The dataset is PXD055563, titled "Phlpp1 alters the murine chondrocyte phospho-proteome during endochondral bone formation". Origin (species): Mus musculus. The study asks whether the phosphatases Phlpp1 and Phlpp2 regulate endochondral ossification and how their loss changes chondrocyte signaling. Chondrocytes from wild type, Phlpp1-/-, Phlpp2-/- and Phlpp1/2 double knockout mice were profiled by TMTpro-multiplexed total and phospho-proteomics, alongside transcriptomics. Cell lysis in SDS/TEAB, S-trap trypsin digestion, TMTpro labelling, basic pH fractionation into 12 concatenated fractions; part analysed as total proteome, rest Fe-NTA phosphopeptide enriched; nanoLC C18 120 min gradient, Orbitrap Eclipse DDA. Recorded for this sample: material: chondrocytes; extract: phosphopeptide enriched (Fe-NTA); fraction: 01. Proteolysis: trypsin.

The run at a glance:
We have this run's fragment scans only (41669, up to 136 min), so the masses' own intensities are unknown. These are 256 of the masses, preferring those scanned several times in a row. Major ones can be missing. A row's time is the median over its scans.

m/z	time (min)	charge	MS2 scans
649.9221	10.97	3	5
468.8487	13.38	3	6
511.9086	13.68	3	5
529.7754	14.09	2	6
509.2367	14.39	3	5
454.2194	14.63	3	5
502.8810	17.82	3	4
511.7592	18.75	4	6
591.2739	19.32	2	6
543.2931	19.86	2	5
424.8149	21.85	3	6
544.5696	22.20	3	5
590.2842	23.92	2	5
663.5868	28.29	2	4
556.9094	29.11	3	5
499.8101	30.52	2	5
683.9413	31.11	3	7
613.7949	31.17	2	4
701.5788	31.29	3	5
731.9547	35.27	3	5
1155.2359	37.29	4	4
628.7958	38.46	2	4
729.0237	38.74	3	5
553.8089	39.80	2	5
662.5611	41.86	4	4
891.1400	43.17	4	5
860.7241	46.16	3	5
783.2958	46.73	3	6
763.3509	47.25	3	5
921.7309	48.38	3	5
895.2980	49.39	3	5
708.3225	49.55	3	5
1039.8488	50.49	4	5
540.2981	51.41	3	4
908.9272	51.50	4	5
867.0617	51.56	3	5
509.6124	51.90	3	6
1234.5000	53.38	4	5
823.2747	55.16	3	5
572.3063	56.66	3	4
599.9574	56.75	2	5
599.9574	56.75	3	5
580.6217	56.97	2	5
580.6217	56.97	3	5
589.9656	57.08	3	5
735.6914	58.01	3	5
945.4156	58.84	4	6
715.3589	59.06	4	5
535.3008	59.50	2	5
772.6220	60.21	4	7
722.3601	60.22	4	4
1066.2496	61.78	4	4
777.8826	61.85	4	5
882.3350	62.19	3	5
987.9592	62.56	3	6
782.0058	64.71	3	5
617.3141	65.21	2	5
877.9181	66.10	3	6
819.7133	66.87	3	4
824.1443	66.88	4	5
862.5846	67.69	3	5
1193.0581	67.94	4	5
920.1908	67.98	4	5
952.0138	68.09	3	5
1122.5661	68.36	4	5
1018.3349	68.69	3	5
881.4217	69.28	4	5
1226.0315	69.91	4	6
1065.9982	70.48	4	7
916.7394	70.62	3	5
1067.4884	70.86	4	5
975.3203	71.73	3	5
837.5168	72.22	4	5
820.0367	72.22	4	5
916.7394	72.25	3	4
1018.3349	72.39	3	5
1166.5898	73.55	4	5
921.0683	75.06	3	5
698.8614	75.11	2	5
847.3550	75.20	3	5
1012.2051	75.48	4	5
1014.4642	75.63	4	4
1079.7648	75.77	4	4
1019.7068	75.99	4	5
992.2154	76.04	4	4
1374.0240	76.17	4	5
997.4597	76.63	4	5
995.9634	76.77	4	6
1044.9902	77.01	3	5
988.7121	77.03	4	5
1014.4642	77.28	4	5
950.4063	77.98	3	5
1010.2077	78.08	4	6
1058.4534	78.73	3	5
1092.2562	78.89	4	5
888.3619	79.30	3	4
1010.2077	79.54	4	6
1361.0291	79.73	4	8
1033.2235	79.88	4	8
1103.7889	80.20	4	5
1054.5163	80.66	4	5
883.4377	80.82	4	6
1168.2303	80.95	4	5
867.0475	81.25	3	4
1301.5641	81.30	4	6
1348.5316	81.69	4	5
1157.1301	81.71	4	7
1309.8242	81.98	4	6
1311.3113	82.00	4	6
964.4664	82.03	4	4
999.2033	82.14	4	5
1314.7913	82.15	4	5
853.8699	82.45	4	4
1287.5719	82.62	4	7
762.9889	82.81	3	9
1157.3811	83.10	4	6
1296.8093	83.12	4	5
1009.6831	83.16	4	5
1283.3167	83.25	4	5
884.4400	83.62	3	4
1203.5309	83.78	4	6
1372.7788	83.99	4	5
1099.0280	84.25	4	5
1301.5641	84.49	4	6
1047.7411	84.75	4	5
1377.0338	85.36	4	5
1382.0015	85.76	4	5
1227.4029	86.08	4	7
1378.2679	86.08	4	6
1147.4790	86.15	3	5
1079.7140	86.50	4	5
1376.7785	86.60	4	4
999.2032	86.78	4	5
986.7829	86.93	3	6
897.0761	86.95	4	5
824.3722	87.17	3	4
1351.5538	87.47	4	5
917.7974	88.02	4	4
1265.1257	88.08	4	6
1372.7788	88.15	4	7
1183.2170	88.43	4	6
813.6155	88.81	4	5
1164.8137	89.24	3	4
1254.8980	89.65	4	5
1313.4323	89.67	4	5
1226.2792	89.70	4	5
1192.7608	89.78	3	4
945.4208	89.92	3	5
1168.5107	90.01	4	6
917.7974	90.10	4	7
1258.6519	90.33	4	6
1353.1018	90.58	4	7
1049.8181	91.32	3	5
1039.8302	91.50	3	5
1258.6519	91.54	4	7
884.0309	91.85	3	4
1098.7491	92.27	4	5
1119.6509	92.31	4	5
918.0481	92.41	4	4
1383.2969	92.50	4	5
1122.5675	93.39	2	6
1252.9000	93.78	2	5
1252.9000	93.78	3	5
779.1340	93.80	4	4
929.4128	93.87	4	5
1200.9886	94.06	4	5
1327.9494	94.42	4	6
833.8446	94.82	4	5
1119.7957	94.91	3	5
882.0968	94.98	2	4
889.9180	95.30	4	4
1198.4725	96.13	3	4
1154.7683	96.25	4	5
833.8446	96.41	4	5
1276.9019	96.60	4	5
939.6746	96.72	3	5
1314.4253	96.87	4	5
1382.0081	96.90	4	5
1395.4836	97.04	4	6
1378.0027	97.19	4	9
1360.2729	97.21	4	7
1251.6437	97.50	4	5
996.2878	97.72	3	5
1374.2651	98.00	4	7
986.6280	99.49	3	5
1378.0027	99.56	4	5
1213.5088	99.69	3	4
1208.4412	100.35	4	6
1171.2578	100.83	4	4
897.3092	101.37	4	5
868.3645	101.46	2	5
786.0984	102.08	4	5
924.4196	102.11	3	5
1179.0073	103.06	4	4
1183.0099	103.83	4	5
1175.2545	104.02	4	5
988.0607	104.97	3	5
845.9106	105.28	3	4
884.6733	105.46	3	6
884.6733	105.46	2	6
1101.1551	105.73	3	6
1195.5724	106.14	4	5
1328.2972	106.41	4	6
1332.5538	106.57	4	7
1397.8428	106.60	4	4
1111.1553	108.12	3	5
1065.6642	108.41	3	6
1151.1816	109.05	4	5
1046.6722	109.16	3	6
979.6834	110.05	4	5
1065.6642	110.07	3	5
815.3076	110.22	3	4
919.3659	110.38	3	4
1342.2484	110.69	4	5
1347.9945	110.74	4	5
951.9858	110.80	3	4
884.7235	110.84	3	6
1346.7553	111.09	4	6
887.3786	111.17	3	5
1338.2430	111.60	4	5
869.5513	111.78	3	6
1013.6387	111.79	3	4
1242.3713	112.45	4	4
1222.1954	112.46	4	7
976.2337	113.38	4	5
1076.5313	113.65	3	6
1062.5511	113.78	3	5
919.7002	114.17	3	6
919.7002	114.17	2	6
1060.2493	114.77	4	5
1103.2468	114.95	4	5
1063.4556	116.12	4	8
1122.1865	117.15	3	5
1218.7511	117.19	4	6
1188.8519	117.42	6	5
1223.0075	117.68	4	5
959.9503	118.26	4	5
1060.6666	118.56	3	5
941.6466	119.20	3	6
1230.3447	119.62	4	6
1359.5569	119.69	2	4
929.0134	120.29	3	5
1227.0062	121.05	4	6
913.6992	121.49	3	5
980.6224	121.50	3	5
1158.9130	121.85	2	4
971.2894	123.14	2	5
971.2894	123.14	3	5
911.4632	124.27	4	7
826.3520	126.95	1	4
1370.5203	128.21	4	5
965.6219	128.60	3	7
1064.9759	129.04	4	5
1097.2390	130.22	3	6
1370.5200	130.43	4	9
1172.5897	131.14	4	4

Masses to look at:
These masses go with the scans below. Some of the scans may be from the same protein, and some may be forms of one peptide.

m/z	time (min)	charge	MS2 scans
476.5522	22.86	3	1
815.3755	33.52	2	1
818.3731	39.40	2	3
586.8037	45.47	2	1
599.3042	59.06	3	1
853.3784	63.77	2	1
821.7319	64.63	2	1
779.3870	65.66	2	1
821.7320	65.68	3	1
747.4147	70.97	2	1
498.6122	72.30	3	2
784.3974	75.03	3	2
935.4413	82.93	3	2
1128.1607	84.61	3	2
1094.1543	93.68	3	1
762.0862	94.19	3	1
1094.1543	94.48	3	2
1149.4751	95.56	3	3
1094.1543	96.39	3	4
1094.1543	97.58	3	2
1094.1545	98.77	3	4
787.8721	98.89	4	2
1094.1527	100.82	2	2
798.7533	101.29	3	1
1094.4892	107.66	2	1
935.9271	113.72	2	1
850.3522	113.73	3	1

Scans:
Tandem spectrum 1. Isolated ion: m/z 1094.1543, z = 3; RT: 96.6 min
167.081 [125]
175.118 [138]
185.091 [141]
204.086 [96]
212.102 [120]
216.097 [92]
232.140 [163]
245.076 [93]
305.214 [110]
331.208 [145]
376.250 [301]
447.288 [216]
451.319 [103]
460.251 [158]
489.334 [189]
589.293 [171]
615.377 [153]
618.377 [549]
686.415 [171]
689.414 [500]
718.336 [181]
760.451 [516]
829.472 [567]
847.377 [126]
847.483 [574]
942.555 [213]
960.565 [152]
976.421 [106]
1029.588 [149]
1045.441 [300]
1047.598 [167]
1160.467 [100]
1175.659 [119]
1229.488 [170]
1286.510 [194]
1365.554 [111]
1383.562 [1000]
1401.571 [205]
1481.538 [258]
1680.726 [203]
Hits:
  [TMTpro]-ALEAASLSQQT[Phospho]PSLPGSDS[Phospho]EEEEEVGR [60%]
  [TMTpro]-ALEAASLSQQTPS[Phospho]LPGSDS[Phospho]EEEEEVGR [30%]
  [TMTpro]-ALEAASLSQQTPSLPGS[Phospho]DS[Phospho]EEEEEVGR [5%]
Protein: Ribosomal RNA-processing protein 8 (Rrp8, Q9DB85)
Ions assigned for the leading candidate: 175.118 y1+ | 232.140 y2+ | 331.208 y3+ | 460.251 y4+ | 589.293 y5+ | 718.336 y6+ | 847.377 y7+ | 976.421 y8+ | 376.250 b1+ | 489.334 b2+ | 618.377 b3+ | 689.414 b4+ | 760.451 b5+ | 847.483 b6+ | 960.565 b7+ | 1047.598 b8+ | 1175.659 b9+ | 1045.441 y9-H3PO4+ | 1160.467 y10-H3PO4+ | 1401.571 y13-H3PO4+ | 1481.538 y13-H2O+ | 829.472 b6-H2O+ | 942.555 b7-H2O+ | 1029.588 b8-H2O+ | 167.081 internal PS-H2O | 185.091 internal PS | 216.097 internal SQ | 305.214 intact tag

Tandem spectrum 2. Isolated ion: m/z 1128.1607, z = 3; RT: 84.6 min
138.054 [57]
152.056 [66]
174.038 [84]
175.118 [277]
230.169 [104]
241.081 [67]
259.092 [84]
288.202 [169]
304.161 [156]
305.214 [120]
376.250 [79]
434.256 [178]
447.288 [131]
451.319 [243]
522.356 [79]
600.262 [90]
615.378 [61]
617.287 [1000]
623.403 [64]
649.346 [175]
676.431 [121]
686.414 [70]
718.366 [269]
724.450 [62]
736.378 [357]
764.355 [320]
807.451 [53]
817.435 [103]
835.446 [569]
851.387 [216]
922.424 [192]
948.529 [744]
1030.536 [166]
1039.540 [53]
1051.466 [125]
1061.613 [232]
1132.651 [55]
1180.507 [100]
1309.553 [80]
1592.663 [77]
Hits:
  [TMTpro]-ESQSVLIADGDGSEVS[Phospho]DEEEASFPSEER [85%]
  [TMTpro]-ESQSVLIADGDGS[Phospho]EVSDEEEASFPSEER [15%]
Protein: Cyclin-G-associated kinase (Gak, Q99KY4)
Ions assigned for the leading candidate: 175.118 y1+ | 304.161 y2+ | 617.287 y5+ | 764.355 y6+ | 851.387 y7+ | 922.424 y8+ | 1051.466 y9+ | 1180.507 y10+ | 1309.553 y11+ | 434.256 b1+ | 649.346 b3+ | 736.378 b4+ | 835.446 b5+ | 948.529 b6+ | 1061.613 b7+ | 1132.651 b8+ | 600.262 y5-NH3+ | 1592.663 y14-H3PO4+ | 718.366 b4-H2O+ | 817.435 b5-H2O+ | 807.451 a5+ | 241.081 internal EE-H2O | 259.092 internal EE | 305.214 intact tag

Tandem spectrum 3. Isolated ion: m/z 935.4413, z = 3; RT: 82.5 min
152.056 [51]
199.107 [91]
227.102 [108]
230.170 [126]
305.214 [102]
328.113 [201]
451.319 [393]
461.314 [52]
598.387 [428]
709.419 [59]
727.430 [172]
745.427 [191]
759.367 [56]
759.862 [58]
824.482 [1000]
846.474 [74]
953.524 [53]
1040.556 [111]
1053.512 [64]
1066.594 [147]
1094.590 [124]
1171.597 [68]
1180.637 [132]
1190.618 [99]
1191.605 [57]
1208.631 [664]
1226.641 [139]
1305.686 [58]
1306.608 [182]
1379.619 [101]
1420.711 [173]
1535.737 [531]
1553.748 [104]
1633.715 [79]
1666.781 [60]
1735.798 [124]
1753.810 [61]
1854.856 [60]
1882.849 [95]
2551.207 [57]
Hits:
  [TMTpro]-RSQS[Phospho]TTFNPDDMSEPEFK[TMTpro] [35%]
  [TMTpro]-RS[Phospho]QSTTFNPDDMSEPEFK[TMTpro] [25%]
  [TMTpro]-RSQST[Phospho]TFNPDDMSEPEFK[TMTpro] [20%]
  [TMTpro]-RSQSTT[Phospho]FNPDDMSEPEFK[TMTpro] [15%]
Protein: Liprin-beta-1 (Ppfibp1, Q8C8U0)
Ions assigned for the leading candidate: 451.319 y1+ | 598.387 y2+ | 727.430 y3+ | 824.482 y4+ | 953.524 y5+ | 1040.556 y6+ | 1171.597 y7+ | 461.314 b1+ | 1306.608 b8+ | 1633.715 b11+ | 709.419 y3-H2O+ | 745.427 b4-H3PO4+ | 846.474 b5-H3PO4+ | 1094.590 b7-H3PO4+ | 1208.631 b8-H3PO4+ | 1305.686 b9-H3PO4+ | 1420.711 b10-H3PO4+ | 1535.737 b11-H3PO4+ | 1666.781 b12-H3PO4+ | 1753.810 b13-H3PO4+ | 1882.849 b14-H3PO4+ | 199.107 internal EP-CO | 227.102 internal EP | 328.113 internal PDD | 305.214 intact tag

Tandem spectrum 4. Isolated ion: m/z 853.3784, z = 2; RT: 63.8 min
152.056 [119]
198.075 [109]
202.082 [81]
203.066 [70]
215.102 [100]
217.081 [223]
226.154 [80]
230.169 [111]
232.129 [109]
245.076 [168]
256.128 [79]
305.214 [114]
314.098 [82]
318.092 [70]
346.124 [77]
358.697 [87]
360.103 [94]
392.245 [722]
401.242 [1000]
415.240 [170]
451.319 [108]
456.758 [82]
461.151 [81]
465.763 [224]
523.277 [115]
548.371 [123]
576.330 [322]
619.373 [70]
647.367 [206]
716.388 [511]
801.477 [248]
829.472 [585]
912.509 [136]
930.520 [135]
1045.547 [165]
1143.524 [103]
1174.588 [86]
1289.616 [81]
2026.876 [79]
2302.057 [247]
Hits:
  [TMTpro]-SPSAS[Phospho]ITDEDSNV [99%]
Protein: Liprin-beta-1 (Ppfibp1, Q8C8U0)
Ions assigned: 232.129 y2+ | 392.245 b1+ | 576.330 b3+ | 647.367 b4+ | 1143.524 b8+ | 215.102 y2-NH3+ | 716.388 b5-H3PO4+ | 829.472 b6-H3PO4+ | 930.520 b7-H3PO4+ | 1045.547 b8-H3PO4+ | 1174.588 b9-H3PO4+ | 1289.616 b10-H3PO4+ | 619.373 a4+ | 202.082 internal SN | 203.066 internal DS | 217.081 internal TD | 245.076 internal DE | 256.128 internal PSA | 346.124 internal TDE | 360.103 internal DED | 461.151 internal TDED | 305.214 intact tag

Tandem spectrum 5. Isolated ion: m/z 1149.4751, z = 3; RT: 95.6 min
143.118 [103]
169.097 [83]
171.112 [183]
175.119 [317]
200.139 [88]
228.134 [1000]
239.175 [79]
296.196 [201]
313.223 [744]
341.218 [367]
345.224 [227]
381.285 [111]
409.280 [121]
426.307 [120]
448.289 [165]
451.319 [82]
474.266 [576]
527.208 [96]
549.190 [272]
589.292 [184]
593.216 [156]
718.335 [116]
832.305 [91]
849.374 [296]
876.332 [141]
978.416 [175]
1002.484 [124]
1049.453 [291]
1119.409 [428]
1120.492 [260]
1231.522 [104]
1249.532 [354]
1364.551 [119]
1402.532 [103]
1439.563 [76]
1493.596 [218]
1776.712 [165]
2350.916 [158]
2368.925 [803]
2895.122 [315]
Hits: no reliable match

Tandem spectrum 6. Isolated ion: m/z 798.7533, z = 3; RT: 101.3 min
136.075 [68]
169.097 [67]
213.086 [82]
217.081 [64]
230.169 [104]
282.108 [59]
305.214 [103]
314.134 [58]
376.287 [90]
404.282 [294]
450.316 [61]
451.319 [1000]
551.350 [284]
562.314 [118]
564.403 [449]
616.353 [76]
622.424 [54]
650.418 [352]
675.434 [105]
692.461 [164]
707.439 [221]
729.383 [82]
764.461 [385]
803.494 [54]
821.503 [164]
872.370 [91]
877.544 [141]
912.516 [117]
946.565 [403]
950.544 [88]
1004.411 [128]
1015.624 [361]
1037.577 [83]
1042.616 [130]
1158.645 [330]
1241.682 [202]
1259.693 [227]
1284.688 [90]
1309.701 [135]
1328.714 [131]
Hits:
  [TMTpro]-VFVGGLS[Phospho]PDTSEEQIK[TMTpro] [99%]
Protein: Heterogeneous nuclear ribonucleoprotein D-like (Hnrnpdl, Q9Z130)
Ions assigned: 451.319 y1+ | 564.403 y2+ | 692.461 y3+ | 821.503 y4+ | 950.544 y5+ | 1037.577 y6+ | 404.282 b1+ | 551.350 b2+ | 650.418 b3+ | 707.439 b4+ | 764.461 b5+ | 877.544 b6+ | 675.434 y3-NH3+ | 803.494 y4-H2O+ | 946.565 b7-H3PO4+ | 1158.645 b9-H3PO4+ | 1259.693 b10-H3PO4+ | 376.287 a1+ | 622.424 a3+ | 213.086 internal PD | 217.081 internal DT | 314.134 internal PDT | 305.214 intact tag

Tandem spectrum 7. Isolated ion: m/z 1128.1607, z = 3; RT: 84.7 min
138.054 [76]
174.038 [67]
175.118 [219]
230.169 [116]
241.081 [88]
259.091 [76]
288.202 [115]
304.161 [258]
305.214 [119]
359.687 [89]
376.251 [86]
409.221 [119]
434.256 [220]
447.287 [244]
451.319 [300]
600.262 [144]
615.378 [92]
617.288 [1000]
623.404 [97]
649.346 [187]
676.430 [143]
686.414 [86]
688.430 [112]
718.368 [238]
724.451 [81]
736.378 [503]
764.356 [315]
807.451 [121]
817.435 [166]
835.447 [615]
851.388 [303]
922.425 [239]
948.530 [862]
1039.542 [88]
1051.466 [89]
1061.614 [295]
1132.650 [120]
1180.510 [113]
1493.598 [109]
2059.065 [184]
Same precursor as scan 2 and at about the same time. Recurring here: scan 2's y1+, y2+, y5+, y6+, y7+, y8+, y9+ and y10+.
Hits:
  [TMTpro]-ESQSVLIADGDGSEVS[Phospho]DEEEASFPSEER [80%]
  [TMTpro]-ESQSVLIADGDGS[Phospho]EVSDEEEASFPSEER [15%]
Protein: Cyclin-G-associated kinase (Gak, Q99KY4)
Ions assigned for the leading candidate: 175.118 y1+ | 304.161 y2+ | 617.288 y5+ | 764.356 y6+ | 851.388 y7+ | 922.425 y8+ | 1051.466 y9+ | 1180.510 y10+ | 434.256 b1+ | 649.346 b3+ | 736.378 b4+ | 835.447 b5+ | 948.530 b6+ | 1061.614 b7+ | 1132.650 b8+ | 600.262 y5-NH3+ | 1493.598 y13-H3PO4+ | 718.368 b4-H2O+ | 817.435 b5-H2O+ | 807.451 a5+ | 241.081 internal EE-H2O | 259.091 internal EE | 305.214 intact tag

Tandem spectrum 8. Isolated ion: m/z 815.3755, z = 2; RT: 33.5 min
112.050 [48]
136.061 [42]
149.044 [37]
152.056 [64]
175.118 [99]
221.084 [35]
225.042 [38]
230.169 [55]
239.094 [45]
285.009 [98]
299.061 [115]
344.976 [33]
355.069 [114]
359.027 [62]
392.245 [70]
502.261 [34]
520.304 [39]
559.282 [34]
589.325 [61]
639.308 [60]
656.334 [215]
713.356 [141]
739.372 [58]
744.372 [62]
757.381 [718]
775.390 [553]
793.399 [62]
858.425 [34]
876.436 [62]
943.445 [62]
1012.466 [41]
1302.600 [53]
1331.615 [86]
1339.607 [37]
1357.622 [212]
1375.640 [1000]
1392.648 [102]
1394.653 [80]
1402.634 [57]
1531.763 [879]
Hits:
  [TMTpro]-SQS[Phospho]ADTPGPTER [99%]
Protein: Homer protein homolog 3 (Homer3, Q99JP6)
Ions assigned: 175.118 y1+ | 502.261 y4+ | 559.282 y5+ | 656.334 y6+ | 757.381 y7+ | 943.445 y9+ | 392.245 b1+ | 520.304 b2+ | 639.308 y6-NH3+ | 739.372 y7-H2O+ | 1012.466 y10-H3PO4+ | 589.325 b3-H3PO4+ | 775.390 b5-H3PO4+ | 876.436 b6-H3PO4+

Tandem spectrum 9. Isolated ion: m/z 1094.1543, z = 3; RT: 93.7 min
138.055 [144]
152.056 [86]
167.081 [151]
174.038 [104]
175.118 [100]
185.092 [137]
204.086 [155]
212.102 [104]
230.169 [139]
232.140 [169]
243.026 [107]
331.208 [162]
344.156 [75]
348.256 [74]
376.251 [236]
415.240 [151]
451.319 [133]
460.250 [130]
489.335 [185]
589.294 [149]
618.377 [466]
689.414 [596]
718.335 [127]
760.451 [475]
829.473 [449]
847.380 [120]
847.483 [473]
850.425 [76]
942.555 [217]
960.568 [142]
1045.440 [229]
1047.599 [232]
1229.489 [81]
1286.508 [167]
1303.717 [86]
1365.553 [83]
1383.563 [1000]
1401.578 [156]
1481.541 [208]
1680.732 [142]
Hits:
  [TMTpro]-ALEAASLSQQT[Phospho]PSLPGSDS[Phospho]EEEEEVGR [50%]
  [TMTpro]-ALEAASLSQQTPS[Phospho]LPGSDS[Phospho]EEEEEVGR [35%]
  [TMTpro]-ALEAASLSQQTPSLPGS[Phospho]DS[Phospho]EEEEEVGR [10%]
Protein: Ribosomal RNA-processing protein 8 (Rrp8, Q9DB85)
Ions assigned for the leading candidate: 175.118 y1+ | 232.140 y2+ | 331.208 y3+ | 460.250 y4+ | 589.294 y5+ | 718.335 y6+ | 847.380 y7+ | 376.251 b1+ | 489.335 b2+ | 618.377 b3+ | 689.414 b4+ | 760.451 b5+ | 847.483 b6+ | 960.568 b7+ | 1047.599 b8+ | 1303.717 b10+ | 1045.440 y9-H3PO4+ | 1401.578 y13-H3PO4+ | 1481.541 y13-H2O+ | 829.473 b6-H2O+ | 942.555 b7-H2O+ | 348.256 a1+ | 167.081 internal PS-H2O | 185.092 internal PS | 344.156 internal SQQ

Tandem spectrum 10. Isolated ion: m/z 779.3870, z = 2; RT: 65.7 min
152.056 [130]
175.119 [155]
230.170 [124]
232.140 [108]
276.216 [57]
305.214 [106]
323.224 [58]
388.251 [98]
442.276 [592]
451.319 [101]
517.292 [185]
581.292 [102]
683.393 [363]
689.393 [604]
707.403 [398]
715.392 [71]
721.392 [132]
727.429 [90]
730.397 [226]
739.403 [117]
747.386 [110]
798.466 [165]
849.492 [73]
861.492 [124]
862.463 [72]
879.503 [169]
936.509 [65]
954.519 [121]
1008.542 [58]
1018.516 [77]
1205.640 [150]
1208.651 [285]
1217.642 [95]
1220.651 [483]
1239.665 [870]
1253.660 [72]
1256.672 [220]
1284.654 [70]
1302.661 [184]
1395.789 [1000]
Hits:
  [TMTpro]-M[Oxidation]EPLASS[Phospho]PLGR [90%]
  [TMTpro]-M[Oxidation]EPLAS[Phospho]SPLGR [10%]
Protein: Nuclear receptor coactivator 3 (Ncoa3, O09000)
Ions assigned for the leading candidate: 175.119 y1+ | 232.140 y2+ | 442.276 y4+ | 581.292 b2+ | 862.463 b5+ | 879.503 y9-H3PO4+ | 1008.542 y10-H3PO4+ | 517.292 b2-CH4SO+ | 727.429 b4-CH4SO+ | 798.466 b5-CH4SO+ | 1018.516 b7-H3PO4+ | 730.397 parent-H3PO4++ | 747.386 parent-CH4SO++ | 305.214 intact tag

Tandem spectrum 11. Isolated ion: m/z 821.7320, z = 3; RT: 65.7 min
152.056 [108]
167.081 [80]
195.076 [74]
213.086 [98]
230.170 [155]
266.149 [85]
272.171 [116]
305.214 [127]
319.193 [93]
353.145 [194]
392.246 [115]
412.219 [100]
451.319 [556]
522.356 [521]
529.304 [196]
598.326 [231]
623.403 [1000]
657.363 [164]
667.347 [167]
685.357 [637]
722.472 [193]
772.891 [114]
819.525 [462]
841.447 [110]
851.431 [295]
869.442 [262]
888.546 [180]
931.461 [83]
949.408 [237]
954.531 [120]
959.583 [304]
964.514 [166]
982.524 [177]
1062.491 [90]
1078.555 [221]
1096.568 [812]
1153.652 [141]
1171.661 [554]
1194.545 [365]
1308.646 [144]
Hits:
  [TMTpro]-SHSS[Phospho]PSLNPDAS[Phospho]PVTAK[TMTpro] [50%]
  [TMTpro]-SHS[Phospho]SPSLNPDAS[Phospho]PVTAK[TMTpro] [45%]
Protein: Pleckstrin and Sec7 domain containing 3 (Psd3, A0A1D5RMH7)
Ions assigned for the leading candidate: 451.319 y1+ | 522.356 y2+ | 623.403 y3+ | 722.472 y4+ | 819.525 y5+ | 392.246 b1+ | 529.304 b2+ | 1194.545 b8+ | 888.546 y6-H3PO4+ | 959.583 y7-H3PO4+ | 1171.661 y9-H3PO4+ | 598.326 b3-H2O+ | 685.357 b4-H3PO4+ | 869.442 b6-H3PO4+ | 949.408 b6-H2O+ | 982.524 b7-H3PO4+ | 1062.491 b7-H2O+ | 1096.568 b8-H3PO4+ | 1308.646 b10-H3PO4+ | 213.086 internal PD | 412.219 internal PSLN | 305.214 intact tag

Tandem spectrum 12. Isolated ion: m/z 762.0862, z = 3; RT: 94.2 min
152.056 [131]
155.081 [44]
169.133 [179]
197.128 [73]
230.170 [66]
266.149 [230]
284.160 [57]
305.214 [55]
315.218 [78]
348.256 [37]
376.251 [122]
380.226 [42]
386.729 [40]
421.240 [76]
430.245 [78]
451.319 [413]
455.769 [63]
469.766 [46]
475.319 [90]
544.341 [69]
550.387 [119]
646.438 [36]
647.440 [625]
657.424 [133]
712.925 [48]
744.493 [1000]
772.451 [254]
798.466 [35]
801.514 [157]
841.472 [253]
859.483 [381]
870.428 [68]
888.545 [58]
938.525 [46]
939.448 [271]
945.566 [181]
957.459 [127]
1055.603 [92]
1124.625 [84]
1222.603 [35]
Hits:
  [TMTpro]-AVS[Phospho]LDSPVSVGSGPPVK[TMTpro] [99%]
Protein: Nuclear receptor coactivator 3 (Ncoa3, O09000)
Ions assigned: 451.319 y1+ | 550.387 y2+ | 647.440 y3+ | 744.493 y4+ | 801.514 y5+ | 888.545 y6+ | 945.566 y7+ | 376.251 b1+ | 475.319 b2+ | 870.428 b5+ | 957.459 b6+ | 544.341 b3-H3PO4+ | 657.424 b4-H3PO4+ | 772.451 b5-H3PO4+ | 859.483 b6-H3PO4+ | 939.448 b6-H2O+ | 1055.603 b8-H3PO4+ | 1222.603 b9-H2O+ | 348.256 a1+ | 155.081 internal GP | 169.133 internal PV-CO | 197.128 internal PV | 266.149 internal SPV-H2O | 284.160 internal SPV | 305.214 intact tag

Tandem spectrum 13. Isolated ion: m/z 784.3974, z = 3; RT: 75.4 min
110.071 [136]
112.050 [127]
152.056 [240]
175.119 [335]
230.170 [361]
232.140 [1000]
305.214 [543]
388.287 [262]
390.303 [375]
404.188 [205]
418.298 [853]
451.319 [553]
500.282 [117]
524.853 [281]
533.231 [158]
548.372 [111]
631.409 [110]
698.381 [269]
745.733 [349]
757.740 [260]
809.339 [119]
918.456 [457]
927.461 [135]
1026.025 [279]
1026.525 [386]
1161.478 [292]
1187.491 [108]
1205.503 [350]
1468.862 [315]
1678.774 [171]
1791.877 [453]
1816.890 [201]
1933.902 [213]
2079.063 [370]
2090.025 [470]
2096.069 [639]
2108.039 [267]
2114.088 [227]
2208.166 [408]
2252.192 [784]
Hits:
  [TMTpro]-LPTK[TMTpro]PETS[Phospho]FEEGDGR [70%]
  [TMTpro]-LPTK[TMTpro]PET[Phospho]SFEEGDGR [25%]
Protein: Liprin-beta-1 (Ppfibp1, Q8C8U0)
Ions assigned for the leading candidate: 175.119 y1+ | 232.140 y2+ | 404.188 y4+ | 533.231 y5+ | 809.339 y7+ | 418.298 b1+ | 524.853 b4++ | 1205.503 y11-H3PO4+ | 918.456 y14-H3PO4++ | 390.303 a1+ | 631.409 internal PTK[TMTpro] | 305.214 intact tag

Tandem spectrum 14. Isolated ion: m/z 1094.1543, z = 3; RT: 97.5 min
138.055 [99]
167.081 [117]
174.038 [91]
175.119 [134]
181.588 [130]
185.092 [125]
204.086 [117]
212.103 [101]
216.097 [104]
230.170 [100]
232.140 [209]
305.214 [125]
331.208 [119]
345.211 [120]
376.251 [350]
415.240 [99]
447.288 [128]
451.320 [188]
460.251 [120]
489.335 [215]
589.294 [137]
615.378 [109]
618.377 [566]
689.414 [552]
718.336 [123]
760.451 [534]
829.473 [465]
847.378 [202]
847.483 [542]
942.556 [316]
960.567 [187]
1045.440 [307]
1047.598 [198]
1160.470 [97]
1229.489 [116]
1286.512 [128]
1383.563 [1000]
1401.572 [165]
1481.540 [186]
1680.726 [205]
Hits:
  [TMTpro]-ALEAASLSQQT[Phospho]PSLPGSDS[Phospho]EEEEEVGR [60%]
  [TMTpro]-ALEAASLSQQTPS[Phospho]LPGSDS[Phospho]EEEEEVGR [30%]
  [TMTpro]-ALEAASLSQQTPSLPGS[Phospho]DS[Phospho]EEEEEVGR [5%]
Protein: Ribosomal RNA-processing protein 8 (Rrp8, Q9DB85)
Ions assigned for the leading candidate: 175.119 y1+ | 232.140 y2+ | 331.208 y3+ | 460.251 y4+ | 589.294 y5+ | 718.336 y6+ | 847.378 y7+ | 376.251 b1+ | 489.335 b2+ | 618.377 b3+ | 689.414 b4+ | 760.451 b5+ | 847.483 b6+ | 960.567 b7+ | 1047.598 b8+ | 1045.440 y9-H3PO4+ | 1160.470 y10-H3PO4+ | 1401.572 y13-H3PO4+ | 1481.540 y13-H2O+ | 829.473 b6-H2O+ | 942.556 b7-H2O+ | 167.081 internal PS-H2O | 185.092 internal PS | 216.097 internal SQ | 305.214 intact tag

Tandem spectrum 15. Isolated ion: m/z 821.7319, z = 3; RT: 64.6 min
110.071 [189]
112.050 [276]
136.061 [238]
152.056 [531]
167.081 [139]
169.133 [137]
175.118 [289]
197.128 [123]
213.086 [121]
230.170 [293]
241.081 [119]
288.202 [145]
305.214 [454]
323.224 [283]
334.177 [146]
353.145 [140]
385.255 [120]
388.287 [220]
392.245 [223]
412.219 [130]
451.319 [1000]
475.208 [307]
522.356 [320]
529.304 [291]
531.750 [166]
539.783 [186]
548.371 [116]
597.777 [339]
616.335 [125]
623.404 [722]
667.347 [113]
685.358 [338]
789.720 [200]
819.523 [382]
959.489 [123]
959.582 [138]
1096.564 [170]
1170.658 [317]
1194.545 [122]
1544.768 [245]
Hits:
  [TMTpro]-SHSS[Phospho]PSLNPDAS[Phospho]PVTAK[TMTpro] [85%]
  [TMTpro]-SHSSPS[Phospho]LNPDAS[Phospho]PVTAK[TMTpro] [15%]
Protein: Pleckstrin and Sec7 domain containing 3 (Psd3, A0A1D5RMH7)
Ions assigned for the leading candidate: 451.319 y1+ | 522.356 y2+ | 623.404 y3+ | 819.523 y5+ | 392.245 b1+ | 529.304 b2+ | 616.335 b3+ | 1194.545 b8+ | 597.777 b8++ | 959.582 y7-H3PO4+ | 685.358 b4-H3PO4+ | 475.208 b6-H2O++ | 531.750 b7-H2O++ | 1096.564 b8-H3PO4+ | 169.133 internal PV-CO | 197.128 internal PV | 213.086 internal PD | 412.219 internal PSLN | 110.071 Imm-H | 305.214 intact tag

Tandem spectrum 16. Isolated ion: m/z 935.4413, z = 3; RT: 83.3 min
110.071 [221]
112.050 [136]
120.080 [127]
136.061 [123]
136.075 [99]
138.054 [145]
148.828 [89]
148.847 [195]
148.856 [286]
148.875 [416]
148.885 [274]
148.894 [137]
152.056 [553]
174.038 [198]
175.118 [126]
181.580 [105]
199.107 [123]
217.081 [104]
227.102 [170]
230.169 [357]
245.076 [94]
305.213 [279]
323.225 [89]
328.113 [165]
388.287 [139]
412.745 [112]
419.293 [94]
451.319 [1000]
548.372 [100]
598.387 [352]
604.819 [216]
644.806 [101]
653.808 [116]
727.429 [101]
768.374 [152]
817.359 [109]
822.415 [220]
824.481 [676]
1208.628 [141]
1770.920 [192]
Hits:
  [TMTpro]-RSQSTT[Phospho]FNPDDMSEPEFK[TMTpro] [30%]
  [TMTpro]-RSQST[Phospho]TFNPDDMSEPEFK[TMTpro] [25%]
  [TMTpro]-RSQS[Phospho]TTFNPDDMSEPEFK[TMTpro] [20%]
  [TMTpro]-RS[Phospho]QSTTFNPDDMSEPEFK[TMTpro] [15%]
Protein: Liprin-beta-1 (Ppfibp1, Q8C8U0)
Ions assigned for the leading candidate: 451.319 y1+ | 598.387 y2+ | 727.429 y3+ | 824.481 y4+ | 412.745 y4++ | 653.808 b8++ | 817.359 b11++ | 1208.628 b8-H3PO4+ | 604.819 b8-H3PO4++ | 644.806 b8-H2O++ | 768.374 b11-H3PO4++ | 328.113 internal PDD | 120.080 Imm-F | 305.213 intact tag

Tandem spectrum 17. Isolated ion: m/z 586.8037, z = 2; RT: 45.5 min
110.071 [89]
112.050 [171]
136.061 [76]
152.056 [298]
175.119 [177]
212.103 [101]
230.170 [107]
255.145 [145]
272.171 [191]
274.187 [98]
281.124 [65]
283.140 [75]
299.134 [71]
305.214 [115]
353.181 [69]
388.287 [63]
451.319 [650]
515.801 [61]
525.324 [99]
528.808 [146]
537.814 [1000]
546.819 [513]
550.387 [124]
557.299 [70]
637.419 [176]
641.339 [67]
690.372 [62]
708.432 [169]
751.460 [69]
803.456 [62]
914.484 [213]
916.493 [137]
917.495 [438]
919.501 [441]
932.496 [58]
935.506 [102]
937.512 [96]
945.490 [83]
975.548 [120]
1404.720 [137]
Hits:
  [TMTpro]-NS[Phospho]TTLPR [45%]
  [TMTpro]-NST[Phospho]TLPR [30%]
  [TMTpro]-NSTT[Phospho]LPR [25%]
Protein: Vasodilator-stimulated phosphoprotein (Vasp, P70460)
Ions assigned for the leading candidate: 175.119 y1+ | 272.171 y2+ | 255.145 y2-NH3+ | 690.372 b4-H3PO4+ | 803.456 b5-H3PO4+ | 537.814 parent-H3PO4++ | 305.214 intact tag

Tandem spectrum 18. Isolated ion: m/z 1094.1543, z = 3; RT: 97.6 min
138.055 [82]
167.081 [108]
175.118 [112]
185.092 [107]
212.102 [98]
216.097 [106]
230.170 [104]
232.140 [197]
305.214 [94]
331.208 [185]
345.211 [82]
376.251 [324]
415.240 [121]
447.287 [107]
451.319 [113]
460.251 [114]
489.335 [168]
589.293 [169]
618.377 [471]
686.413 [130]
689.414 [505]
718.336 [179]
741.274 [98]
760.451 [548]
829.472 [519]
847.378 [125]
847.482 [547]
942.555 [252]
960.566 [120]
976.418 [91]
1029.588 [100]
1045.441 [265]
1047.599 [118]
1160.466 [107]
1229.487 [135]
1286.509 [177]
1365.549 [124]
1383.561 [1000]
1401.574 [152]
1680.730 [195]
Hits:
  [TMTpro]-ALEAASLSQQT[Phospho]PSLPGSDS[Phospho]EEEEEVGR [65%]
  [TMTpro]-ALEAASLSQQTPS[Phospho]LPGSDS[Phospho]EEEEEVGR [25%]
  [TMTpro]-ALEAASLSQQTPSLPGS[Phospho]DS[Phospho]EEEEEVGR [5%]
Protein: Ribosomal RNA-processing protein 8 (Rrp8, Q9DB85)
Ions assigned for the leading candidate: 175.118 y1+ | 232.140 y2+ | 331.208 y3+ | 460.251 y4+ | 589.293 y5+ | 718.336 y6+ | 847.378 y7+ | 976.418 y8+ | 376.251 b1+ | 489.335 b2+ | 618.377 b3+ | 689.414 b4+ | 760.451 b5+ | 847.482 b6+ | 960.566 b7+ | 1047.599 b8+ | 1045.441 y9-H3PO4+ | 1160.466 y10-H3PO4+ | 1401.574 y13-H3PO4+ | 741.274 y13-H2O++ | 829.472 b6-H2O+ | 942.555 b7-H2O+ | 1029.588 b8-H2O+ | 167.081 internal PS-H2O | 185.092 internal PS | 216.097 internal SQ | 305.214 intact tag

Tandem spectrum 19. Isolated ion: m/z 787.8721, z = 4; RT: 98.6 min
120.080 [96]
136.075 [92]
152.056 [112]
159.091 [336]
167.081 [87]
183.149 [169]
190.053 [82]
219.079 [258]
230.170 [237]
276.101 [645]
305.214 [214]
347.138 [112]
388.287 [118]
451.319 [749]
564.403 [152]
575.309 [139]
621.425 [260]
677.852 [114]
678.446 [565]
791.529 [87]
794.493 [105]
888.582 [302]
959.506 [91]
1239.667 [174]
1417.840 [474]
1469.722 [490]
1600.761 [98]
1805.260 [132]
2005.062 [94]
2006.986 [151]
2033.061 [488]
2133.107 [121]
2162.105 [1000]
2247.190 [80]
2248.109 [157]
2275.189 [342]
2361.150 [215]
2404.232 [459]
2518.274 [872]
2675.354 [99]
Hits:
  [TMTpro]-K[TMTpro]EEEDDDMK[TMTpro]ELENWAGS[Phospho]M [99%]
Protein: Charged multivesicular body protein 4b (Chmp4b, Q9D8B3)
Ions assigned: 1239.667 b5+ | 677.852 b6++ | 1469.722 b7+ | 1600.761 b8+ | 2033.061 b9+ | 2162.105 b10+ | 2275.189 b11+ | 2404.232 b12+ | 2518.274 b13+ | 219.079 y2-H3PO4+ | 276.101 y3-H3PO4+ | 347.138 y4-H3PO4+ | 2005.062 a9+ | 2247.190 a11+ | 159.091 Imm-W | 305.214 intact tag

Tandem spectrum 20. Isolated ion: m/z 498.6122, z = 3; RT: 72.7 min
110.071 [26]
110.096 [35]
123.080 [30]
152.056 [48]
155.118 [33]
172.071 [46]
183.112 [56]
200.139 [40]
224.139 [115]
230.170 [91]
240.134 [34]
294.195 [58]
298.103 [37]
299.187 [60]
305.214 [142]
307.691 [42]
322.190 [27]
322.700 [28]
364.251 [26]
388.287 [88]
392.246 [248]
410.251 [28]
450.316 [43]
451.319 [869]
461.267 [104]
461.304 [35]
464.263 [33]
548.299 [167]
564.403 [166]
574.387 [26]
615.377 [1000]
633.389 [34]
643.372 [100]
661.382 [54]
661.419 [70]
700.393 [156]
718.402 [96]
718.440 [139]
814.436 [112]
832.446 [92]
Hits:
  [TMTpro]-SS[Phospho]SLGNLK[TMTpro] [60%]
  [TMTpro]-SSS[Phospho]LGNLK[TMTpro] [35%]
Protein: Liprin-beta-1 (Ppfibp1, Q8C8U0)
Ions assigned for the leading candidate: 451.319 y1+ | 564.403 y2+ | 392.246 b1+ | 661.419 y3-NH3+ | 718.440 y4-NH3+ | 461.267 b2-H3PO4+ | 548.299 b3-H3PO4+ | 661.382 b4-H3PO4+ | 718.402 b5-H3PO4+ | 832.446 b6-H3PO4+ | 364.251 a1+ | 172.071 internal GN | 305.214 intact tag

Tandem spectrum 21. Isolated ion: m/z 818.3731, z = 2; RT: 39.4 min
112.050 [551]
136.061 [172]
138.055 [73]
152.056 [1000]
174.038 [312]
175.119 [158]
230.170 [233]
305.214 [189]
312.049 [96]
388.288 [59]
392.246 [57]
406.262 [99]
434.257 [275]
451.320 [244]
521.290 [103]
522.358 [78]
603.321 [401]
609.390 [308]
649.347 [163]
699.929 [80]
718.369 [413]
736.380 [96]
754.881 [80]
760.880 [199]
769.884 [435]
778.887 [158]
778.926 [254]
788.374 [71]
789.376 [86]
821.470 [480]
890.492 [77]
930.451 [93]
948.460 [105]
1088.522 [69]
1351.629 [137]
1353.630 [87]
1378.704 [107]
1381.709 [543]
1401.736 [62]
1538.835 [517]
Hits:
  [TMTpro]-STS[Phospho]STPGMGSPSR [30%]
  [TMTpro]-STSST[Phospho]PGMGSPSR [25%]
  [TMTpro]-STSS[Phospho]TPGMGSPSR [20%]
  [TMTpro]-ST[Phospho]SSTPGMGSPSR [15%]
Protein: Liprin-beta-1 (Ppfibp1, Q8C8U0)
Ions assigned for the leading candidate: 175.119 y1+ | 788.374 y8+ | 392.246 b1+ | 649.347 b4-H3PO4+ | 305.214 intact tag

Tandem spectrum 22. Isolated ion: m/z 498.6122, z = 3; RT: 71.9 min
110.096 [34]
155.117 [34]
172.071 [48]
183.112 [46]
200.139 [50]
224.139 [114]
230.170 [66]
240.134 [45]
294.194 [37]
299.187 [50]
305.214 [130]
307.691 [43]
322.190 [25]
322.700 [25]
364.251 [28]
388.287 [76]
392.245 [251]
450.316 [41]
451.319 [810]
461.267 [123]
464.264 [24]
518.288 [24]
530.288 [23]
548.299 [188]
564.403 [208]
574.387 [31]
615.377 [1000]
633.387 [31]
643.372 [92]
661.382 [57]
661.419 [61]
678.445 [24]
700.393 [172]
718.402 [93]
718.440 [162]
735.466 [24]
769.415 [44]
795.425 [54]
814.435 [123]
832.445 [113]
Hits:
  [TMTpro]-SS[Phospho]SLGNLK[TMTpro] [70%]
  [TMTpro]-SSS[Phospho]LGNLK[TMTpro] [25%]
Protein: Liprin-beta-1 (Ppfibp1, Q8C8U0)
Ions assigned for the leading candidate: 451.319 y1+ | 564.403 y2+ | 678.445 y3+ | 735.466 y4+ | 392.245 b1+ | 661.419 y3-NH3+ | 718.440 y4-NH3+ | 461.267 b2-H3PO4+ | 548.299 b3-H3PO4+ | 661.382 b4-H3PO4+ | 718.402 b5-H3PO4+ | 832.445 b6-H3PO4+ | 364.251 a1+ | 172.071 internal GN | 305.214 intact tag

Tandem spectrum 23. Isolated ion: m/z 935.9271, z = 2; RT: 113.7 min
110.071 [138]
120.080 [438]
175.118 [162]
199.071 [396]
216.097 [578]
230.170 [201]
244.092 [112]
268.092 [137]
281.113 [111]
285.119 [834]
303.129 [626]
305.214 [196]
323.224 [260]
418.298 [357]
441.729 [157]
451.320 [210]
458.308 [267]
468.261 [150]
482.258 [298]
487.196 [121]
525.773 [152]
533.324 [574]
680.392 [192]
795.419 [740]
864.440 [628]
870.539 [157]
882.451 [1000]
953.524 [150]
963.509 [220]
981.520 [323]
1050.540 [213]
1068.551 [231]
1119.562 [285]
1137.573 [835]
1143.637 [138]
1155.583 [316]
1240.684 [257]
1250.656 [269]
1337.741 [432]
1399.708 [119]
Hits:
  [TMTpro]-IDFDSVSSIMASS[Phospho]Q [90%]
  [TMTpro]-IDFDSVSSIMAS[Phospho]SQ [5%]
Protein: Eukaryotic translation initiation factor 3 subunit K (Eif3k, Q9DBZ5)
Ions assigned for the leading candidate: 418.298 b1+ | 533.324 b2+ | 680.392 b3+ | 795.419 b4+ | 882.451 b5+ | 981.520 b6+ | 1068.551 b7+ | 1155.583 b8+ | 1399.708 b10+ | 216.097 y2-H3PO4+ | 303.129 y3-H3PO4+ | 864.440 b5-H2O+ | 963.509 b6-H2O+ | 1050.540 b7-H2O+ | 1137.573 b8-H2O+ | 1250.656 b9-H2O+ | 953.524 a6+ | 120.080 Imm-F | 305.214 intact tag

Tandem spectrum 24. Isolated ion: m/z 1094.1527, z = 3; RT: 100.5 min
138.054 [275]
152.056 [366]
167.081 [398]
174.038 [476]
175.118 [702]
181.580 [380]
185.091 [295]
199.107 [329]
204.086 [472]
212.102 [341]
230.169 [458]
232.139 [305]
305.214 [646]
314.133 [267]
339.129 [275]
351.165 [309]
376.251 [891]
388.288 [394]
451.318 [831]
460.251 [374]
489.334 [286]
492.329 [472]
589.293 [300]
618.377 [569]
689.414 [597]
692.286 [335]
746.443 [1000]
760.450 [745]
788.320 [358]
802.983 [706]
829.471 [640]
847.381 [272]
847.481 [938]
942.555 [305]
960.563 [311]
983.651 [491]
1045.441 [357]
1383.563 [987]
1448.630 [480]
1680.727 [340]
Hits:
  [TMTpro]-ALEAASLS[Phospho]QQTPSLPGSDS[Phospho]EEEEEVGR [60%]
  [TMTpro]-ALEAASLSQQT[Phospho]PSLPGSDS[Phospho]EEEEEVGR [20%]
  [TMTpro]-ALEAASLSQQTPS[Phospho]LPGSDS[Phospho]EEEEEVGR [5%]
  [TMTpro]-ALEAASLSQQTPSLPGS[Phospho]DS[Phospho]EEEEEVGR [5%]
Protein: Ribosomal RNA-processing protein 8 (Rrp8, Q9DB85)
Ions assigned for the leading candidate: 175.118 y1+ | 232.139 y2+ | 460.251 y4+ | 589.293 y5+ | 847.381 y7+ | 376.251 b1+ | 489.334 b2+ | 618.377 b3+ | 689.414 b4+ | 760.450 b5+ | 847.481 b6+ | 960.563 b7+ | 1045.441 y9-H3PO4+ | 829.471 b6-H2O+ | 942.555 b7-H2O+ | 167.081 internal PS-H2O | 185.091 internal PS | 199.107 internal TP | 305.214 intact tag

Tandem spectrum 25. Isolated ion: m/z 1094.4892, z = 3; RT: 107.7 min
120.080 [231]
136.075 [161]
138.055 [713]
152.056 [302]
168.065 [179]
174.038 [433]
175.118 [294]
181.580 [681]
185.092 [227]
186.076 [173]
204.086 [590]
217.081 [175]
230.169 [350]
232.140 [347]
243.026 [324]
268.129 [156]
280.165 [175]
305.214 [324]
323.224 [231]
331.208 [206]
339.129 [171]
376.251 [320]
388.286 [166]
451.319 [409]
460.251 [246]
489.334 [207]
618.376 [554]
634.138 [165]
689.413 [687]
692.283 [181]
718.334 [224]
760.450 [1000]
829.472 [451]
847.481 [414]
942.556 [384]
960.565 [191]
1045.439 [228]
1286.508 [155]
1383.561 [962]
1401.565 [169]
Hits:
  [TMTpro]-ALEAASLS[Phospho]QQTPSLPGSDS[Phospho]EEEEEVGR isolated at M+1 [50%]
  [TMTpro]-ALEAASLSQQT[Phospho]PSLPGSDS[Phospho]EEEEEVGR isolated at M+1 [30%]
  [TMTpro]-ALEAASLSQQTPS[Phospho]LPGSDS[Phospho]EEEEEVGR isolated at M+1 [10%]
Protein: Ribosomal RNA-processing protein 8 (Rrp8, Q9DB85)
Ions assigned for the leading candidate: 175.118 y1+ | 232.140 y2+ | 331.208 y3+ | 460.251 y4+ | 718.334 y6+ | 376.251 b1+ | 489.334 b2+ | 618.376 b3+ | 689.413 b4+ | 760.450 b5+ | 847.481 b6+ | 960.565 b7+ | 1045.439 y9-H3PO4+ | 1401.565 y13-H3PO4+ | 829.472 b6-H2O+ | 942.556 b7-H2O+ | 185.092 internal PS | 305.214 intact tag

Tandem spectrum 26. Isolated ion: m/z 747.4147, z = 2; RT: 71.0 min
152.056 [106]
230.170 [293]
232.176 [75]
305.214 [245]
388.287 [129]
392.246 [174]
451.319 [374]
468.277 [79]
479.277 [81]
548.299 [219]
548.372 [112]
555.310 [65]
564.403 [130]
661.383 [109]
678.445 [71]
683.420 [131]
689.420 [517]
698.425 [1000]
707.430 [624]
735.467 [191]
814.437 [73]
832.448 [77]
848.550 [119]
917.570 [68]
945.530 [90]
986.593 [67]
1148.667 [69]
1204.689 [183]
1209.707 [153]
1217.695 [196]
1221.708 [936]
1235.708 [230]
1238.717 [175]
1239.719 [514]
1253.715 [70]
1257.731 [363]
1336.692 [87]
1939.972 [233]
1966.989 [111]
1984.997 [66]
Hits:
  [TMTpro]-SSS[Phospho]LGNLK[TMTpro] [99%]
Protein: Liprin-beta-1 (Ppfibp1, Q8C8U0)
Ions assigned: 451.319 y1+ | 564.403 y2+ | 678.445 y3+ | 735.467 y4+ | 848.550 y5+ | 392.246 b1+ | 479.277 b2+ | 917.570 y6-H3PO4+ | 548.299 b3-H3PO4+ | 661.383 b4-H3PO4+ | 832.448 b6-H3PO4+ | 945.530 b7-H3PO4+ | 698.425 parent-H3PO4++ | 305.214 intact tag

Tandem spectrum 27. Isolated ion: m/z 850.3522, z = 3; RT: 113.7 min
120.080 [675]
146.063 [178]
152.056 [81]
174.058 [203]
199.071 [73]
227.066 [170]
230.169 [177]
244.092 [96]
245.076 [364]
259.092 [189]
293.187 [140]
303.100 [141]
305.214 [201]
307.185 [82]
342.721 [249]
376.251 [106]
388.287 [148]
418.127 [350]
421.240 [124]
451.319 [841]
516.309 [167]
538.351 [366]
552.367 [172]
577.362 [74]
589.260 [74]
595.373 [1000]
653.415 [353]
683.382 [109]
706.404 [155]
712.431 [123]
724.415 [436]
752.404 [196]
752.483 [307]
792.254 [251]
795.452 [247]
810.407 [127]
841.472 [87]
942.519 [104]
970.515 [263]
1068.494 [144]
Hits:
  [Acetyl]-MEDMNEYS[Phospho]NIEEFAEGSK[TMTpro] [85%]
  [Acetyl]-MEDMNEY[Phospho]SNIEEFAEGSK[TMTpro] [15%]
Protein: Heterogeneous nuclear ribonucleoprotein D-like (Hnrnpdl, Q9Z130)
Ions assigned for the leading candidate: 451.319 y1+ | 538.351 y2+ | 595.373 y3+ | 724.415 y4+ | 795.452 y5+ | 942.519 y6+ | 174.058 b1+ | 303.100 b2+ | 418.127 b3+ | 792.254 b6+ | 577.362 y3-H2O+ | 706.404 y4-H2O+ | 146.063 a1+ | 227.066 internal ED-H2O | 244.092 internal NE | 245.076 internal ED | 259.092 internal EE | 120.080 Imm-F | 305.214 intact tag

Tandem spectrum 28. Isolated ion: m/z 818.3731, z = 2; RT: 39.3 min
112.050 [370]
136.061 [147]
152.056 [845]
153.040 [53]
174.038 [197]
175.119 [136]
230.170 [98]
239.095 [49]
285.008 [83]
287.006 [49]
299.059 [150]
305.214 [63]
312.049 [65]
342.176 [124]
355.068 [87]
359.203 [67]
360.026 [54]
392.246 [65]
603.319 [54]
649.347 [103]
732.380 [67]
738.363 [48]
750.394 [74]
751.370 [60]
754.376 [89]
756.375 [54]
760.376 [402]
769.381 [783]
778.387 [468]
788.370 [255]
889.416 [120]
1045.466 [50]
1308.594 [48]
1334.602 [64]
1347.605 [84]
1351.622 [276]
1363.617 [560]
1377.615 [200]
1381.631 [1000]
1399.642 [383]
Hits:
  [TMTpro]-STS[Phospho]STPGMGSPSR [40%]
  [TMTpro]-STSS[Phospho]TPGMGSPSR [40%]
  [TMTpro]-ST[Phospho]SSTPGMGSPSR [10%]
  [TMTpro]-STSST[Phospho]PGMGSPSR [5%]
Protein: Liprin-beta-1 (Ppfibp1, Q8C8U0)
Ions assigned for the leading candidate: 175.119 y1+ | 359.203 y3+ | 788.370 y8+ | 889.416 y9+ | 392.246 b1+ | 342.176 y3-NH3+ | 1045.466 y11-H3PO4+ | 649.347 b4-H3PO4+ | 750.394 b5-H3PO4+ | 769.381 parent-H3PO4++ | 305.214 intact tag

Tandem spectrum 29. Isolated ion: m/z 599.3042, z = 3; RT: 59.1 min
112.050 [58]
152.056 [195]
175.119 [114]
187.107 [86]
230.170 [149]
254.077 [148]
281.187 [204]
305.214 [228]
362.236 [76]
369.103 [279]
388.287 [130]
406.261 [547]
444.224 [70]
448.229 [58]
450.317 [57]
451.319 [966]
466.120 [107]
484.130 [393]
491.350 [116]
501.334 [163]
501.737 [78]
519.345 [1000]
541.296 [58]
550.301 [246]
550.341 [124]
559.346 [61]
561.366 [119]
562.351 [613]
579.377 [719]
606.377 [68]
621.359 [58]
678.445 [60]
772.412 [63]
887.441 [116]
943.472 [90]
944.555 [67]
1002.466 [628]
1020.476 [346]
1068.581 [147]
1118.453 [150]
Hits:
  [TMTpro]-TISS[Phospho]DDDVQK[TMTpro] [98%]
Protein: Nuclear receptor coactivator 3 (Ncoa3, O09000)
Ions assigned: 451.319 y1+ | 579.377 y2+ | 678.445 y3+ | 406.261 b1+ | 519.345 b2+ | 606.377 b3+ | 1118.453 b7+ | 561.366 y2-H2O+ | 562.351 y2-NH3+ | 501.334 b2-H2O+ | 1020.476 b7-H3PO4+ | 491.350 a2+ | 305.214 intact tag

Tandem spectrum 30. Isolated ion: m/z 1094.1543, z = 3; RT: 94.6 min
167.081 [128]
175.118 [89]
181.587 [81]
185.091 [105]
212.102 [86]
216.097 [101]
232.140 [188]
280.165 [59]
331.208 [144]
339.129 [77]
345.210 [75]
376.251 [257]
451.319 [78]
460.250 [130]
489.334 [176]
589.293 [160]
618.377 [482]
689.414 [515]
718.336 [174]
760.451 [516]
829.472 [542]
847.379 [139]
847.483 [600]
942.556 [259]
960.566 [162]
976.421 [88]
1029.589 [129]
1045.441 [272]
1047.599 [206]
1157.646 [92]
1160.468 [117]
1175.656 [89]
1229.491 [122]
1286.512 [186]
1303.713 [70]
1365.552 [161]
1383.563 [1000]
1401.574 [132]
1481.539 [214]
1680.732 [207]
Hits:
  [TMTpro]-ALEAASLSQQT[Phospho]PSLPGSDS[Phospho]EEEEEVGR [55%]
  [TMTpro]-ALEAASLSQQTPS[Phospho]LPGSDS[Phospho]EEEEEVGR [35%]
  [TMTpro]-ALEAASLSQQTPSLPGS[Phospho]DS[Phospho]EEEEEVGR [5%]
Protein: Ribosomal RNA-processing protein 8 (Rrp8, Q9DB85)
Ions assigned for the leading candidate: 175.118 y1+ | 232.140 y2+ | 331.208 y3+ | 460.250 y4+ | 589.293 y5+ | 718.336 y6+ | 847.379 y7+ | 976.421 y8+ | 376.251 b1+ | 489.334 b2+ | 618.377 b3+ | 689.414 b4+ | 760.451 b5+ | 847.483 b6+ | 960.566 b7+ | 1047.599 b8+ | 1175.656 b9+ | 1303.713 b10+ | 1045.441 y9-H3PO4+ | 1160.468 y10-H3PO4+ | 1401.574 y13-H3PO4+ | 1481.539 y13-H2O+ | 829.472 b6-H2O+ | 942.556 b7-H2O+ | 1029.589 b8-H2O+ | 1157.646 b9-H2O+ | 167.081 internal PS-H2O | 185.091 internal PS | 216.097 internal SQ

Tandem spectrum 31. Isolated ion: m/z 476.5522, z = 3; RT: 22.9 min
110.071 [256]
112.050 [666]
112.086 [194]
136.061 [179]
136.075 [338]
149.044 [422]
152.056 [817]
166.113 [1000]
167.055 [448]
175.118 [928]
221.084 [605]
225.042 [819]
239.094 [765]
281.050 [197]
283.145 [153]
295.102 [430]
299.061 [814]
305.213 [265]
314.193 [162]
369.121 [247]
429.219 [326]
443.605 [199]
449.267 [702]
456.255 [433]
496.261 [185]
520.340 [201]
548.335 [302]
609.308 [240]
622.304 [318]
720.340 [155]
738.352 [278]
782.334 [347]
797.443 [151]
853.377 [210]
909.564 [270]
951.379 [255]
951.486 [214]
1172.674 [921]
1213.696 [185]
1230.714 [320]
Hits:
  [TMTpro]-SGVC[Carbamidomethyl]GS[Phospho]PHSR [99%]
Protein: Pleckstrin and Sec7 domain containing 3 (Psd3, A0A1D5RMH7)
Ions assigned: 175.118 y1+ | 496.261 y4+ | 449.267 b2+ | 548.335 b3+ | 283.145 y5-H3PO4++ | 622.304 y6-H3PO4+ | 782.334 y7-H3PO4+ | 520.340 a3+ | 110.071 Imm-H | 112.086 Imm-R-NH3 | 305.213 intact tag

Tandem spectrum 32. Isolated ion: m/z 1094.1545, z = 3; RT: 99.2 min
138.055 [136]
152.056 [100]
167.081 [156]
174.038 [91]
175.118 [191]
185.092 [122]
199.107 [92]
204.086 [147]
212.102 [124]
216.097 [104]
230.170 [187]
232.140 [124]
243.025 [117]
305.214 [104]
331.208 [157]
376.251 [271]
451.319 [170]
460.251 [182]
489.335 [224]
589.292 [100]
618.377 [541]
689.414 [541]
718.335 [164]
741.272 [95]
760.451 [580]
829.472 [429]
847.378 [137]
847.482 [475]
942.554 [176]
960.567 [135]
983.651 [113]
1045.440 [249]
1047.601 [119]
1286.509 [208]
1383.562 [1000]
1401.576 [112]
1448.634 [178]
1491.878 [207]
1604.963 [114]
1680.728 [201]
Hits:
  [TMTpro]-ALEAASLSQQT[Phospho]PSLPGSDS[Phospho]EEEEEVGR [60%]
  [TMTpro]-ALEAASLSQQTPS[Phospho]LPGSDS[Phospho]EEEEEVGR [20%]
  [TMTpro]-ALEAASLSQQTPSLPGS[Phospho]DS[Phospho]EEEEEVGR [10%]
Protein: Ribosomal RNA-processing protein 8 (Rrp8, Q9DB85)
Ions assigned for the leading candidate: 175.118 y1+ | 232.140 y2+ | 331.208 y3+ | 460.251 y4+ | 589.292 y5+ | 718.335 y6+ | 847.378 y7+ | 376.251 b1+ | 489.335 b2+ | 618.377 b3+ | 689.414 b4+ | 760.451 b5+ | 847.482 b6+ | 960.567 b7+ | 1047.601 b8+ | 1045.440 y9-H3PO4+ | 1401.576 y13-H3PO4+ | 741.272 y13-H2O++ | 829.472 b6-H2O+ | 942.554 b7-H2O+ | 167.081 internal PS-H2O | 185.092 internal PS | 216.097 internal SQ | 305.214 intact tag

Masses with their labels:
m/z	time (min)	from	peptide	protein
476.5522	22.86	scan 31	[TMTpro]-SGVC[Carbamidomethyl]GS[Phospho]PHSR	Psd3
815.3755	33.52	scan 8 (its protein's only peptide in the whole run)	[TMTpro]-SQS[Phospho]ADTPGPTER	Homer3 (rests on one peptide)
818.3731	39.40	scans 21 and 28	[TMTpro]-STS[Phospho]STPGMGSPSR (site uncertain)	Ppfibp1
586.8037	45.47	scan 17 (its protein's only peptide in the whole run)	[TMTpro]-NS[Phospho]TTLPR (site uncertain)	Vasp (rests on one peptide)
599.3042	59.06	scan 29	[TMTpro]-TISS[Phospho]DDDVQK[TMTpro]	Ncoa3
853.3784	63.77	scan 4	[TMTpro]-SPSAS[Phospho]ITDEDSNV	Ppfibp1
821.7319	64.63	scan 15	[TMTpro]-SHSS[Phospho]PSLNPDAS[Phospho]PVTAK[TMTpro] (site uncertain)	Psd3
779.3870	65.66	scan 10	[TMTpro]-M[Oxidation]EPLASS[Phospho]PLGR (site uncertain)	Ncoa3
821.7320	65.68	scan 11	[TMTpro]-SHSS[Phospho]PSLNPDAS[Phospho]PVTAK[TMTpro] (site uncertain)	Psd3
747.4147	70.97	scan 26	[TMTpro]-SSS[Phospho]LGNLK[TMTpro]	Ppfibp1
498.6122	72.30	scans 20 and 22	[TMTpro]-SS[Phospho]SLGNLK[TMTpro] (site uncertain)	Ppfibp1
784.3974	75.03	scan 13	[TMTpro]-LPTK[TMTpro]PETS[Phospho]FEEGDGR (site uncertain)	Ppfibp1
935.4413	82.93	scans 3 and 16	[TMTpro]-RSQS[Phospho]TTFNPDDMSEPEFK[TMTpro] (site uncertain)	Ppfibp1
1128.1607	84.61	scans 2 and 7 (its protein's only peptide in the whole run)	[TMTpro]-ESQSVLIADGDGSEVS[Phospho]DEEEASFPSEER (site uncertain)	Gak (rests on one peptide)
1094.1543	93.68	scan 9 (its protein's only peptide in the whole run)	[TMTpro]-ALEAASLSQQT[Phospho]PSLPGSDS[Phospho]EEEEEVGR (site uncertain)	Rrp8 (rests on one peptide)
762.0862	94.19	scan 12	[TMTpro]-AVS[Phospho]LDSPVSVGSGPPVK[TMTpro]	Ncoa3
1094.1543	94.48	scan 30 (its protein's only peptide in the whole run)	[TMTpro]-ALEAASLSQQT[Phospho]PSLPGSDS[Phospho]EEEEEVGR (site uncertain)	Rrp8 (rests on one peptide)
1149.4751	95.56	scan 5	not assigned	-
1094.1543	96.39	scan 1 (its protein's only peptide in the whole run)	[TMTpro]-ALEAASLSQQT[Phospho]PSLPGSDS[Phospho]EEEEEVGR (site uncertain)	Rrp8 (rests on one peptide)
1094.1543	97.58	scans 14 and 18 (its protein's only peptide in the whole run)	[TMTpro]-ALEAASLSQQT[Phospho]PSLPGSDS[Phospho]EEEEEVGR (site uncertain)	Rrp8 (rests on one peptide)
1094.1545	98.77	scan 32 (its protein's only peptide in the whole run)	[TMTpro]-ALEAASLSQQT[Phospho]PSLPGSDS[Phospho]EEEEEVGR (site uncertain)	Rrp8 (rests on one peptide)
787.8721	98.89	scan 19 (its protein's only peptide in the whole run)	[TMTpro]-K[TMTpro]EEEDDDMK[TMTpro]ELENWAGS[Phospho]M	Chmp4b (rests on one peptide)
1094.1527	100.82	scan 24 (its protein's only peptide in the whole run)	[TMTpro]-ALEAASLS[Phospho]QQTPSLPGSDS[Phospho]EEEEEVGR (site uncertain)	Rrp8 (rests on one peptide)
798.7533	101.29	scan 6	[TMTpro]-VFVGGLS[Phospho]PDTSEEQIK[TMTpro]	Hnrnpdl
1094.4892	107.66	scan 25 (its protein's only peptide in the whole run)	[TMTpro]-ALEAASLS[Phospho]QQTPSLPGSDS[Phospho]EEEEEVGR isolated at M+1 (site uncertain)	Rrp8 (rests on one peptide)
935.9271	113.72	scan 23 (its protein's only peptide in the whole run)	[TMTpro]-IDFDSVSSIMASS[Phospho]Q (site uncertain)	Eif3k (rests on one peptide)
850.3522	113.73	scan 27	[Acetyl]-MEDMNEYS[Phospho]NIEEFAEGSK[TMTpro] (site uncertain)	Hnrnpdl

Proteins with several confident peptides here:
- Scans 3, 4, 13, 16, 20, 21, 22, 26 and 28: 5 peptides of Liprin-beta-1 (Ppfibp1, Q8C8U0). These scans cover residues 346-358, 396-410, 433-440, 557-574 and 957-969 of its 969 residues.
- Scans 6 and 27: 2 peptides of Heterogeneous nuclear ribonucleoprotein D-like (Hnrnpdl, Q9Z130). These scans cover residues 1-18 and 116-131 of its 301 residues.
- Scans 10, 12 and 29: 3 peptides of Nuclear receptor coactivator 3 (Ncoa3, O09000). These scans cover residues 89-98, 845-861 and 919-929 of its 1398 residues.
- Scans 11, 15 and 31: 2 peptides of Pleckstrin and Sec7 domain containing 3 (Psd3, A0A1D5RMH7). These scans cover residues 117-126 and 1250-1266 of its 1289 residues.